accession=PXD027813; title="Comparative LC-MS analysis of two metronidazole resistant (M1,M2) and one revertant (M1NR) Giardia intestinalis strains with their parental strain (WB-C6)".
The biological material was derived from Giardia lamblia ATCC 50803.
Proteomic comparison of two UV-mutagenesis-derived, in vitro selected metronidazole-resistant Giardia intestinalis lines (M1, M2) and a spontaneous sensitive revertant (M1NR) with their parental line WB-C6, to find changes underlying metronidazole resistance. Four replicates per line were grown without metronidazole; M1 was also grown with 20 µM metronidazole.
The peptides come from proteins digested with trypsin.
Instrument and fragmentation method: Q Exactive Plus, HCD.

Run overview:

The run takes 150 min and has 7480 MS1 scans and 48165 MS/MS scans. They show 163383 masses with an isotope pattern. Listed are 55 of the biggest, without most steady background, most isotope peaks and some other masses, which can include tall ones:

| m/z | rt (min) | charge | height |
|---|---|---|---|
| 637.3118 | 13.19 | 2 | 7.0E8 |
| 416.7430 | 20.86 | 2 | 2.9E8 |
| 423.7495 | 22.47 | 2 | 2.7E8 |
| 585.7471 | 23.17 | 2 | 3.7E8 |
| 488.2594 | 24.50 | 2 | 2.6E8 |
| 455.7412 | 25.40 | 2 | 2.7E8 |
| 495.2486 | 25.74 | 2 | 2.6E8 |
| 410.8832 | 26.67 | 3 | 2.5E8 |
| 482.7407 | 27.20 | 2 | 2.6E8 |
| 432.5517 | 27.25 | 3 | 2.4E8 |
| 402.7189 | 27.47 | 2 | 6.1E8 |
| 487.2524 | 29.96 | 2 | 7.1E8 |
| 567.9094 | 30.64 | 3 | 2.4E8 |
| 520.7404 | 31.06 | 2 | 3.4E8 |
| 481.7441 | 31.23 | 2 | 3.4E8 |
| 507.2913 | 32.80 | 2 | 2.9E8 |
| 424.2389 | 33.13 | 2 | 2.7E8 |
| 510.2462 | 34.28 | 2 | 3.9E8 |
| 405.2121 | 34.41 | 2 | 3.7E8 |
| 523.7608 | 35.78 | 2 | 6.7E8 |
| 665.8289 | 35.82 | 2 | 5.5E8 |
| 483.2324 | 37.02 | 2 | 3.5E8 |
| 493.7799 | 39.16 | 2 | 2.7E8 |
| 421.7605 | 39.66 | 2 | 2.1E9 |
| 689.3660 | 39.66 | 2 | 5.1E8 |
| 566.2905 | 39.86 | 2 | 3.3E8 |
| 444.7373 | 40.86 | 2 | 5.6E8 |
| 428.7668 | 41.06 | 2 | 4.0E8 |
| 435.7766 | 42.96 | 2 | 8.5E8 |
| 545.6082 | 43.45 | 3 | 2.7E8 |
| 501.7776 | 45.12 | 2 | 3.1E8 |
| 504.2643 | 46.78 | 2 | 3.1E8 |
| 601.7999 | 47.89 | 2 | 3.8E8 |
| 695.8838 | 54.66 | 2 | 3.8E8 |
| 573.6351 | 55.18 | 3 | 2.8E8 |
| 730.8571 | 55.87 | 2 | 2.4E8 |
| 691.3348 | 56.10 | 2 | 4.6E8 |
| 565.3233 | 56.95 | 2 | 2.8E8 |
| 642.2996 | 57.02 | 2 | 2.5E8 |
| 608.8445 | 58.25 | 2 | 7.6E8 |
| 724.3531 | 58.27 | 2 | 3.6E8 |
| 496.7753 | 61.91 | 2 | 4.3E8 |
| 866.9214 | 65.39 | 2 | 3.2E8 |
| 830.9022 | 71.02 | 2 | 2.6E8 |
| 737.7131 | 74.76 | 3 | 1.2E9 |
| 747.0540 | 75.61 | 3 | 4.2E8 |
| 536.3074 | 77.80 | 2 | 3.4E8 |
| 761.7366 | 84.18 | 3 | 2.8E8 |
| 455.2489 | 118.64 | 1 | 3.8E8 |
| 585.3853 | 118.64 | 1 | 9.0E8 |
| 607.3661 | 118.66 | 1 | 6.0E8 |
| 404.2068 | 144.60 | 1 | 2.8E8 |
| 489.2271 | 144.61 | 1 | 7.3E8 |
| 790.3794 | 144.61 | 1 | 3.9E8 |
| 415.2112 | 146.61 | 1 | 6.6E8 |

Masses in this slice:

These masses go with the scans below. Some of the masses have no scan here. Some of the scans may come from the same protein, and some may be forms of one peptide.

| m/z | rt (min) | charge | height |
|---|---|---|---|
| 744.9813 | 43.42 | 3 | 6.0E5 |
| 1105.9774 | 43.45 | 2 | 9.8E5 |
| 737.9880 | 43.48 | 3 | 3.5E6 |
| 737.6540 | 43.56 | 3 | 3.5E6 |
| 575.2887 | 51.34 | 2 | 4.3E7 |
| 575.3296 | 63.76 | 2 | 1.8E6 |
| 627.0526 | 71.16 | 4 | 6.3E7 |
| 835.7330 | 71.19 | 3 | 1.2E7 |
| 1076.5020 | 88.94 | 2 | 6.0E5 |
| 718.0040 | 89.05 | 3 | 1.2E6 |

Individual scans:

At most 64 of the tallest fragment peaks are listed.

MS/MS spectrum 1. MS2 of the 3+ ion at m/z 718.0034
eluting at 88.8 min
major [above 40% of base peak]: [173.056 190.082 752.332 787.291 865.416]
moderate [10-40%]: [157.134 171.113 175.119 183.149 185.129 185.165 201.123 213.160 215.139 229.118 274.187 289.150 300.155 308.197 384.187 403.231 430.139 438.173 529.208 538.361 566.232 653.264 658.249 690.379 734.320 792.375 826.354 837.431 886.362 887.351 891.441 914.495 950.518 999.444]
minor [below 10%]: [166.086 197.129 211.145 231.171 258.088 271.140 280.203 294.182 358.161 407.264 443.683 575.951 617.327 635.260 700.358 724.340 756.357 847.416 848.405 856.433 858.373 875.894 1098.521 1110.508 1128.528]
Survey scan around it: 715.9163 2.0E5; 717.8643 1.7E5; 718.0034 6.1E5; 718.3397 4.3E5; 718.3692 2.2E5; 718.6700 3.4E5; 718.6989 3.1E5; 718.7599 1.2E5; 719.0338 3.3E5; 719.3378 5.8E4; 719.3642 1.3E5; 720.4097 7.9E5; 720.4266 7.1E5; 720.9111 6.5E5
Fragment annotation:
y2 +GN: 190.082
y3 +V: 289.150
b4: 438.173
b5 +Q: 566.232
b6 +S: 653.264
b7 +V: 752.332
b8 +I: 865.416
b15 2+: 826.354
b16 2+ +V: 875.894
y2-NH3: 173.056
y3-H2O: 271.140
b7-H2O: 734.320
a7: 724.340
internal VEE: 358.161
internal PC(cam)GD: 430.139
internal PC(cam)GDV: 529.208
internal PC(cam)GDVE: 658.249
Suggested sequence: DNAHQSVIPC(cam)GDVEEVLVGN - 0.90
From: VSP (GL50803_0041472, A8BBQ0)

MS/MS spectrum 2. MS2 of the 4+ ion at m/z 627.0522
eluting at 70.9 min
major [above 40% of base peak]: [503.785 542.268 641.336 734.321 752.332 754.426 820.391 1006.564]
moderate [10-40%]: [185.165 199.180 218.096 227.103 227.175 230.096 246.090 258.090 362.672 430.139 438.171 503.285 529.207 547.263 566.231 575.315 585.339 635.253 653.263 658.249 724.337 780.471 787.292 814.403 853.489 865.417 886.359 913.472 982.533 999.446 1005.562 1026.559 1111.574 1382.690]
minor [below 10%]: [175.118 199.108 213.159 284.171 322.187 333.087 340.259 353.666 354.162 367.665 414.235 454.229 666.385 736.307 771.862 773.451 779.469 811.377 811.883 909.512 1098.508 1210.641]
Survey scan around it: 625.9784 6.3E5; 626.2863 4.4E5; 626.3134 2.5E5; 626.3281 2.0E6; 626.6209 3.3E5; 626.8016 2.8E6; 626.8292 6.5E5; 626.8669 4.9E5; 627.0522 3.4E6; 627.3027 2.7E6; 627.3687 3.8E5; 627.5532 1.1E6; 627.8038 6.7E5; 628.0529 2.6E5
Fragment annotation:
y2 +HK: 284.171
y5 +GNS: 542.268
y6 +V: 641.336
y7 +L: 754.426
y8 +V: 853.489
y9 +E: 982.533
y10 +E: 1111.574
y11 +V: 1210.641
y13 +GD: 1382.690
y14 2+ +C(cam): 771.862
y15 2+ +P: 820.391
y15 3+: 547.263
b4: 438.171
b5 +Q: 566.231
b6 +S: 653.263
b7 +V: 752.332
b8 +I: 865.417
y15-H2O 2+: 811.377
y15-NH3 2+: 811.883
b6-H2O: 635.253
b7-H2O: 734.321
b7-H2O 2+: 367.665
a7: 724.337
internal VI-CO: 185.165
internal VI: 213.159
internal PC(cam)-CO: 230.096
internal PC(cam): 258.090
internal C(cam)GD: 333.087
internal PC(cam)GD: 430.139
internal PC(cam)GDV: 529.207
internal PC(cam)GDVE: 658.249
Suggested sequence: DNAHQSVIPC(cam)GDVEEVLVGNSHK at M+1 - 0.99
From: VSP (GL50803_0041472, A8BBQ0)

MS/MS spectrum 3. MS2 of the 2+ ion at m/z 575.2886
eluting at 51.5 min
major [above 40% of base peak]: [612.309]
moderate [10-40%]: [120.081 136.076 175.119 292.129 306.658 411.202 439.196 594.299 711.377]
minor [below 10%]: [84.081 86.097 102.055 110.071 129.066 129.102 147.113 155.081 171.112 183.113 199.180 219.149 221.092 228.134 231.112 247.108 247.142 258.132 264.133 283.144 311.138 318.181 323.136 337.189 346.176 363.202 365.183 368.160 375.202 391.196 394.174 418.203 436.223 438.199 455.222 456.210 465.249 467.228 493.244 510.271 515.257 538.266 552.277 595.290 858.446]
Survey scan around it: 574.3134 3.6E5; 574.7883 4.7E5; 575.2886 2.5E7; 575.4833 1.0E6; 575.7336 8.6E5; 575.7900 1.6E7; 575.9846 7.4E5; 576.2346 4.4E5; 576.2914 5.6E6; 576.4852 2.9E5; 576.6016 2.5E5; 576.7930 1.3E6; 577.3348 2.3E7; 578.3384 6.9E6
Fragment annotation:
y1 +R: 175.119
y4 +GAD: 418.203
y5 +P: 515.257
y5 2+: 258.132
y6 +P: 612.309
y6 2+: 306.658
y7 +V: 711.377
y8 +F: 858.446
b2 +AG: 129.066
b3 +Y: 292.129
b4 +F: 439.196
b5 +V: 538.266
y6-H2O: 594.299
a3: 264.133
a4: 411.202
a5: 510.271
internal PG: 155.081
internal FV-CO: 219.149
internal GY: 221.092
internal FV: 247.142
internal YF-CO: 283.144
internal YF: 311.138
internal GYF: 368.160
internal PPGAD: 438.199
internal GYFV: 467.228
imm(F): 120.081
imm(Y): 136.076
Suggested sequence: AGYFVPPGADR - 0.99
From: VSP (GL50803_0041472, A8BBQ0)

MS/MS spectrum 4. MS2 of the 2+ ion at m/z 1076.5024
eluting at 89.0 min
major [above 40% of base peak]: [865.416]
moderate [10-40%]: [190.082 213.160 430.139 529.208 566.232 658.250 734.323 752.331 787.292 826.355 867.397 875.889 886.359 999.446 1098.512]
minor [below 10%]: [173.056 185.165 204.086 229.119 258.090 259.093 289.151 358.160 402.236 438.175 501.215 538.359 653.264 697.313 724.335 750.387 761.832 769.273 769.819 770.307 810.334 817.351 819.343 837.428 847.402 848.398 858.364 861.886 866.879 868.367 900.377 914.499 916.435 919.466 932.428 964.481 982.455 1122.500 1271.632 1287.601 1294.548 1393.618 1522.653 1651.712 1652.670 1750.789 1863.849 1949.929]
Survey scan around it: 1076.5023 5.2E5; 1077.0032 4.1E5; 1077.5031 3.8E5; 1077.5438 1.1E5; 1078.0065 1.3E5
The same neutral mass as scan 1, at another charge and at about the same time. The peaks in common include scan 1's b5, b6, b7, b8, b15 2+, b16 2+, y2 and y3.
Fragment annotation:
y2 +GN: 190.082
y3 +V: 289.151
y4 +L: 402.236
y12: 1287.601
b4: 438.175
b5 +Q: 566.232
b6 +S: 653.264
b7 +V: 752.331
b8 +I: 865.416
b10 +PC(cam): 1122.500
b12 +GD: 1294.548
b13 +V: 1393.618
b13 2+: 697.313
b14 +E: 1522.653
b14 2+: 761.832
b15 +E: 1651.712
b15 2+: 826.355
b16 2+ +V: 875.889
b17 +L: 1863.849
b17 2+: 932.428
y2-NH3: 173.056
b7-H2O: 734.323
b8-H2O: 847.402
b8-NH3: 848.398
b15-H2O 2+: 817.351
b16-H2O 2+: 866.879
a7: 724.335
internal VI-CO: 185.165
internal VI: 213.160
internal VE: 229.119
internal PC(cam): 258.090
internal EE: 259.093
internal VEE: 358.160
internal PC(cam)GD: 430.139
internal PC(cam)GDV: 529.208
internal PC(cam)GDVE: 658.250
Suggested sequence: DNAHQSVIPC(cam)GDVEEVLVGN - 0.99
From: VSP (GL50803_0041472, A8BBQ0)

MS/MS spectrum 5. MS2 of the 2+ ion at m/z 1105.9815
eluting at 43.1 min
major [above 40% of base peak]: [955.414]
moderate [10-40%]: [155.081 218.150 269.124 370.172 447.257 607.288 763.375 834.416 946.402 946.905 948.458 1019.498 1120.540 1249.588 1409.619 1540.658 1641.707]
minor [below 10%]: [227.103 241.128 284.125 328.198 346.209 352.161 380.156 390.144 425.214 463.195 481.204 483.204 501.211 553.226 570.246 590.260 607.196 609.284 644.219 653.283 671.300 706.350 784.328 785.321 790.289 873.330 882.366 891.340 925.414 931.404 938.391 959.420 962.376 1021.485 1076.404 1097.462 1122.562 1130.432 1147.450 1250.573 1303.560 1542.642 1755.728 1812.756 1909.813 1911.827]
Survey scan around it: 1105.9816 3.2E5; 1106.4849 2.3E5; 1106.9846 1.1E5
Fragment annotation:
y2 +AK: 218.150
y3 +Q: 346.209
y4 +T: 447.257
y5 +C(cam): 607.288
y6 +V: 706.350
y7 +G: 763.375
y8 +A: 834.416
y9 +N: 948.458
y10 +A: 1019.498
y11 +T: 1120.540
y12 +E: 1249.588
y13 +C(cam): 1409.619
y14 +M: 1540.658
y15 +T: 1641.707
y17 +GN: 1812.756
y18 +P: 1909.813
y18 2+: 955.414
b6: 570.246
b7 +T: 671.300
b9 +MC(cam): 962.376
y3-H2O: 328.198
y5-NH3: 590.260
y18-H2O 2+: 946.402
y18-NH3 2+: 946.905
b2-H2O: 155.081
b3-H2O: 284.125
b6-NH3: 553.226
b7-H2O: 653.283
b8-H2O: 784.328
b8-NH3: 785.321
precursor-NH3 2+: 1097.462
internal EP: 227.103
internal PGN: 269.124
internal PGNT: 370.172
internal C(cam)TQ: 390.144
internal PGNTM: 501.211
Suggested sequence: ATEPGNTMC(cam)ETANAGVC(cam)TQAK - 0.99
From: VSP (GL50803_0041472, A8BBQ0)

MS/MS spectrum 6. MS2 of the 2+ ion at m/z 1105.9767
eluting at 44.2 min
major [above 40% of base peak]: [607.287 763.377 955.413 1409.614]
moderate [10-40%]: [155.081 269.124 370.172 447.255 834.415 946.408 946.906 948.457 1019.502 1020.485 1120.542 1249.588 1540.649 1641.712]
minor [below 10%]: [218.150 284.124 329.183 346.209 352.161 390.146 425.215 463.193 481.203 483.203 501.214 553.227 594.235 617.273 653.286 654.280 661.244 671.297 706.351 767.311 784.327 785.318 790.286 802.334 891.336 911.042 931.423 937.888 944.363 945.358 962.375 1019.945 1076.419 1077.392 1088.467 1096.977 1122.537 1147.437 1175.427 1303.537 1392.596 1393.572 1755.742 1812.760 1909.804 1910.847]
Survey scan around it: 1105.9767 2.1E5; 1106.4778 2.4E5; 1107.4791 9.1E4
Same precursor as scan 5. The peaks in common include scan 5's y11, y12, y13, y14, y15, y17, y18 and y18 2+.
Fragment annotation:
y2 +AK: 218.150
y3 +Q: 346.209
y4 +T: 447.255
y5 +C(cam): 607.287
y6 +V: 706.351
y7 +G: 763.377
y8 +A: 834.415
y9 +N: 948.457
y10 +A: 1019.502
y11 +T: 1120.542
y12 +E: 1249.588
y13 +C(cam): 1409.614
y14 +M: 1540.649
y15 +T: 1641.712
y16 +N: 1755.742
y17 +G: 1812.760
y18 +P: 1909.804
y18 2+: 955.413
y19 2+ +E: 1019.945
b7: 671.297
b8 +M: 802.334
b9 +C(cam): 962.375
y3-NH3: 329.183
y9-NH3: 931.423
y13-NH3: 1392.596
y18-H2O 2+: 946.408
y18-NH3 2+: 946.906
b2-H2O: 155.081
b3-H2O: 284.124
b6-NH3: 553.227
b7-H2O: 653.286
b7-NH3: 654.280
b8-H2O: 784.327
b8-NH3: 785.318
b9-H2O: 944.363
b9-NH3: 945.358
b11-NH3: 1175.427
precursor-H2O 2+: 1096.977
internal PGN: 269.124
internal PGNT: 370.172
internal C(cam)TQ: 390.146
internal PGNTM: 501.214
internal PGNTMC(cam): 661.244
Suggested sequence: ATEPGNTMC(cam)ETANAGVC(cam)TQAK - 0.99
From: VSP (GL50803_0041472, A8BBQ0)

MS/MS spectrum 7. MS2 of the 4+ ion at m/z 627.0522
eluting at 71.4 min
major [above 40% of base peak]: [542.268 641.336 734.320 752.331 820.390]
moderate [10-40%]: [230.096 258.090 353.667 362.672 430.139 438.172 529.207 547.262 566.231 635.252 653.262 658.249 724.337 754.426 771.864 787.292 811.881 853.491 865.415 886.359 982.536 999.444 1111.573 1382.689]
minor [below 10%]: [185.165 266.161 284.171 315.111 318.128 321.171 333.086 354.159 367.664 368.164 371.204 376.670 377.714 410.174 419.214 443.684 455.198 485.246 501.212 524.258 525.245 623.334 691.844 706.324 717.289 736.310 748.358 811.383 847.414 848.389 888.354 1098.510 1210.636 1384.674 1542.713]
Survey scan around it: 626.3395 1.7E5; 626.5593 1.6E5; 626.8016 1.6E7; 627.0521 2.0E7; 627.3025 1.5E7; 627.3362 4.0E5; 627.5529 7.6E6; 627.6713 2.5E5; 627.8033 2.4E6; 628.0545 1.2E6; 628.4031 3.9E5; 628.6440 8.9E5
Fragment annotation:
y2 +HK: 284.171
y3 +S: 371.204
y4 +N: 485.246
y5 +G: 542.268
y6 +V: 641.336
y6 2+: 321.171
y7 +L: 754.426
y7 2+: 377.714
y8 +V: 853.491
y9 +E: 982.536
y10 +E: 1111.573
y11 +V: 1210.636
y13 +GD: 1382.689
y13 2+: 691.844
y14 +C(cam): 1542.713
y14 2+: 771.864
y15 2+ +P: 820.390
y15 3+: 547.262
b4: 438.172
b5 +Q: 566.231
b6 +S: 653.262
b7 +V: 752.331
b7 2+: 376.670
b8 +I: 865.415
y2-H2O: 266.161
y5-H2O: 524.258
y5-NH3: 525.245
y15-H2O 2+: 811.383
y15-NH3 2+: 811.881
b6-H2O: 635.252
b6-H2O 2+: 318.128
b7-H2O: 734.320
b7-H2O 2+: 367.664
b8-NH3: 848.389
a7: 724.337
internal PC(cam)-CO: 230.096
internal PC(cam): 258.090
internal PC(cam)G: 315.111
internal C(cam)GD: 333.086
internal PC(cam)GD: 430.139
internal PC(cam)GDV: 529.207
internal PC(cam)GDVE: 658.249
b7-H2O 2+ isotope: 368.164
Suggested sequence: DNAHQSVIPC(cam)GDVEEVLVGNSHK at M+1 - 0.99
From: VSP (GL50803_0041472, A8BBQ0)

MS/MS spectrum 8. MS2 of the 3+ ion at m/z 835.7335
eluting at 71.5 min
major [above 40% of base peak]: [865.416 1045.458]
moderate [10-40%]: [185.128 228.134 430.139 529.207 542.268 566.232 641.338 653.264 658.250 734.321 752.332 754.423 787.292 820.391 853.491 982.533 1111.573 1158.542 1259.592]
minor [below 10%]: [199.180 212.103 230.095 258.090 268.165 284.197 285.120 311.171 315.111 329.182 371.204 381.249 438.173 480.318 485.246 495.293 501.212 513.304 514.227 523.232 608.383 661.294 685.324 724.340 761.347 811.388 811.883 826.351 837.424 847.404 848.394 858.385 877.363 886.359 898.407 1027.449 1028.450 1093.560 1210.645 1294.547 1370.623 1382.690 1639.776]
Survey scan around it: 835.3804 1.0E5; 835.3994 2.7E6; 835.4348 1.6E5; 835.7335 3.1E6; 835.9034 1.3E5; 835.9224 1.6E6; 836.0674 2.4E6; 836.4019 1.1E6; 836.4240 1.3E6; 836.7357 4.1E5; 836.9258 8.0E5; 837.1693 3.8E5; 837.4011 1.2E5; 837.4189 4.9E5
Fragment annotation:
y3 +SHK: 371.204
y4 +N: 485.246
y5 +G: 542.268
y6 +V: 641.338
y7 +L: 754.423
y8 +V: 853.491
y9 +E: 982.533
y10 +E: 1111.573
y11 +V: 1210.645
y13 +GD: 1382.690
y15 +PC(cam): 1639.776
y15 2+: 820.391
b4: 438.173
b5 +Q: 566.232
b6 +S: 653.264
b7 +V: 752.332
b8 +I: 865.416
b12: 1294.547
b15 2+ +VEE: 826.351
y10-H2O: 1093.560
y15-H2O 2+: 811.388
y15-NH3 2+: 811.883
b7-H2O: 734.321
b8-H2O: 847.404
b8-NH3: 848.394
a7: 724.340
a8: 837.424
internal PC(cam)-CO: 230.095
internal PC(cam): 258.090
internal PC(cam)G: 315.111
internal PC(cam)GD: 430.139
internal PC(cam)GDV: 529.207
internal PC(cam)GDVE: 658.250
Suggested sequence: DNAHQSVIPC(cam)GDVEEVLVGNSHK at M+1 - 0.99
From: VSP (GL50803_0041472, A8BBQ0)

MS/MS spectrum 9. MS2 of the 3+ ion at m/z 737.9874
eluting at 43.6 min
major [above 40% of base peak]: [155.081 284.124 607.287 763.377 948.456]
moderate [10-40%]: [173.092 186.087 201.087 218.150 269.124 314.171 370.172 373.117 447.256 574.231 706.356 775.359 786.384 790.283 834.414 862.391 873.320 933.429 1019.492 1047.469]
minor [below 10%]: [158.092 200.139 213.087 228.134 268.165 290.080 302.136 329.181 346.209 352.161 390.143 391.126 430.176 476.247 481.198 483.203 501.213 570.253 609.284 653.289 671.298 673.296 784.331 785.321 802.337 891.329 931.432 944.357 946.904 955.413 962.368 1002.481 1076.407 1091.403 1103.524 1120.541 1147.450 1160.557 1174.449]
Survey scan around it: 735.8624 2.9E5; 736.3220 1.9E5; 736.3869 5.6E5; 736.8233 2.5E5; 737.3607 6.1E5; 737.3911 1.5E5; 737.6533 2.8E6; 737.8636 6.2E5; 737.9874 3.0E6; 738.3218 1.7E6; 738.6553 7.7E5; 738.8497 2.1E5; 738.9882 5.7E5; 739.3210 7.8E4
Fragment annotation:
y2 +AK: 218.150
y3 +Q: 346.209
y4 +T: 447.256
y5 +C(cam): 607.287
y6 +V: 706.356
y7 +G: 763.377
y8 +A: 834.414
y9 +N: 948.456
y10 +A: 1019.492
y11 +T: 1120.541
y18 2+: 955.413
b2 +AT: 173.092
b3 +E: 302.136
b6 +PGN: 570.253
b7 +T: 671.298
b8 +M: 802.337
b9 +C(cam): 962.368
b10 +E: 1091.403
y2-H2O: 200.139
y3-NH3: 329.181
y9-NH3: 931.432
y11-NH3: 1103.524
y18-NH3 2+: 946.904
b2-H2O: 155.081
b3-H2O: 284.124
b7-H2O: 653.289
b8-H2O: 784.331
b8-NH3: 785.321
b9-H2O: 944.357
b11-H2O: 1174.449
internal AN-CO: 158.092
internal AN: 186.087
internal AGV: 228.134
internal PGN: 269.124
internal C(cam)E: 290.080
internal PGNT: 370.172
internal C(cam)ET-H2O: 373.117
internal C(cam)TQ: 390.143
internal C(cam)ET: 391.126
internal PGNTM: 501.213
Suggested sequence: ATEPGNTMC(cam)ETANAGVC(cam)TQAK at M+1 - 0.99
From: VSP (GL50803_0041472, A8BBQ0)

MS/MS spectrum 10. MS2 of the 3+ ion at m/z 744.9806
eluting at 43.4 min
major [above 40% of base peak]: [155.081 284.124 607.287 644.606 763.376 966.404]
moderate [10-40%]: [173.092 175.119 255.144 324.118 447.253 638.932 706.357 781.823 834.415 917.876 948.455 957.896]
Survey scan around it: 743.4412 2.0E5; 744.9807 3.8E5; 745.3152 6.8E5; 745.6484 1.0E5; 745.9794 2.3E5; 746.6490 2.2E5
Against scan 5, this peptide measures about 21.97 Da heavier. The peaks in common include that scan's y4, y5, y6, y7, y8 and y9. Shifted by that mass, divided by the ion's charge: that scan's y18 2+ to 966.404.
Fragment annotation:
y4: 447.253
y5 +C(cam): 607.287
y6 +V: 706.357
y7 +G: 763.376
y8 +A: 834.415
y9 +N: 948.455
y14 2+: 781.823
y17 2+ +GNT: 917.876
y18 2+ +P: 966.404
y18 3+: 644.606
b2 +AT: 173.092
y18-NH3 2+: 957.896
b2-H2O: 155.081
b3-H2O: 284.124
internal E(na)TA: 324.118
Suggested sequence: ATEPGNTMC(cam)ETANAGVC(cam)TQAK plus a sodium ion in place of a proton (+21.982 Da), site not determined - 0.90
From: VSP (GL50803_0041472, A8BBQ0)

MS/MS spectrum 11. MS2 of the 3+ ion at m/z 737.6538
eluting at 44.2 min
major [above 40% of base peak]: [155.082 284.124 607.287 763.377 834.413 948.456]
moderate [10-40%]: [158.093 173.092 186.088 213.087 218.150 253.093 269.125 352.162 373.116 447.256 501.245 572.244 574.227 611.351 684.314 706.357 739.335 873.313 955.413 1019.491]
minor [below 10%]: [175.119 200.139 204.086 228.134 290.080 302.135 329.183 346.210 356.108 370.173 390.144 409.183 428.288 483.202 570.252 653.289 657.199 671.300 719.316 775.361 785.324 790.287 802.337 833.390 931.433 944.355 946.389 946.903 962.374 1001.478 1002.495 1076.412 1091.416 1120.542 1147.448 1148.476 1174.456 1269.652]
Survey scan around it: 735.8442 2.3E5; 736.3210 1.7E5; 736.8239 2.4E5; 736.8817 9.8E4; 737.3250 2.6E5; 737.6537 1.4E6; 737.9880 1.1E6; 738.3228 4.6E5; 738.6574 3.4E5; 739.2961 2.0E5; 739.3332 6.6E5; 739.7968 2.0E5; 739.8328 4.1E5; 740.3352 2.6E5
Same neutral mass as scan 6, at another charge and at about the same time. Shared peaks include scan 6's y5, y6, y7, y8, y9, y10, y11 and y18 2+.
Fragment annotation:
y2 +AK: 218.150
y3 +Q: 346.210
y4 +T: 447.256
y5 +C(cam): 607.287
y6 +V: 706.357
y7 +G: 763.377
y8 +A: 834.413
y9 +N: 948.456
y10 +A: 1019.491
y11 +T: 1120.542
y18 2+: 955.413
b2 +AT: 173.092
b3 +E: 302.135
b6 +PGN: 570.252
b7 +T: 671.300
b8 +M: 802.337
b9 +C(cam): 962.374
b10 +E: 1091.416
y2-H2O: 200.139
y3-NH3: 329.183
y9-NH3: 931.433
y10-H2O: 1001.478
y10-H2O 2+: 501.245
y18-NH3 2+: 946.903
b2-H2O: 155.082
b3-H2O: 284.124
b7-H2O: 653.289
b9-H2O: 944.355
b11-H2O: 1174.456
internal AN-CO: 158.093
internal AN: 186.088
internal AGV: 228.134
internal PGN: 269.125
internal C(cam)E: 290.080
internal PGNT: 370.173
internal C(cam)TQ: 390.144
Suggested sequence: ATEPGNTMC(cam)ETANAGVC(cam)TQAK - 0.99
From: VSP (GL50803_0041472, A8BBQ0)

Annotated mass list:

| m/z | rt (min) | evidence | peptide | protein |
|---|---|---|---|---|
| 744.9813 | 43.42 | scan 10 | ATEPGNTMC(cam)ETANAGVC(cam)TQAK plus a sodium ion in place of a proton (+21.982 Da), site not determined | VSP (A8BBQ0) |
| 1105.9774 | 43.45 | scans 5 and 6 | ATEPGNTMC(cam)ETANAGVC(cam)TQAK | VSP (A8BBQ0) |
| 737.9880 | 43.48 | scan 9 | ATEPGNTMC(cam)ETANAGVC(cam)TQAK at M+1 | VSP (A8BBQ0) |
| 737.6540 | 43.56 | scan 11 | ATEPGNTMC(cam)ETANAGVC(cam)TQAK | VSP (A8BBQ0) |
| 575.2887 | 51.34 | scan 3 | AGYFVPPGADR | VSP (A8BBQ0) |
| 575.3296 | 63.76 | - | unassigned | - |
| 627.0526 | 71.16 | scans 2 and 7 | DNAHQSVIPC(cam)GDVEEVLVGNSHK at M+1 | VSP (A8BBQ0) |
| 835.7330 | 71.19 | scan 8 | DNAHQSVIPC(cam)GDVEEVLVGNSHK at M+1 | VSP (A8BBQ0) |
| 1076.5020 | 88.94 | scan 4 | DNAHQSVIPC(cam)GDVEEVLVGN | VSP (A8BBQ0) |
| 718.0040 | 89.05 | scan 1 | DNAHQSVIPC(cam)GDVEEVLVGN | VSP (A8BBQ0) |

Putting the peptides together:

- Scans 1, 2, 3, 4, 5, 6, 7, 8, 9, 10 and 11: 4 peptides of VSP (GL50803_0041472, A8BBQ0). These scans cover residues 98-152 of its 587 residues.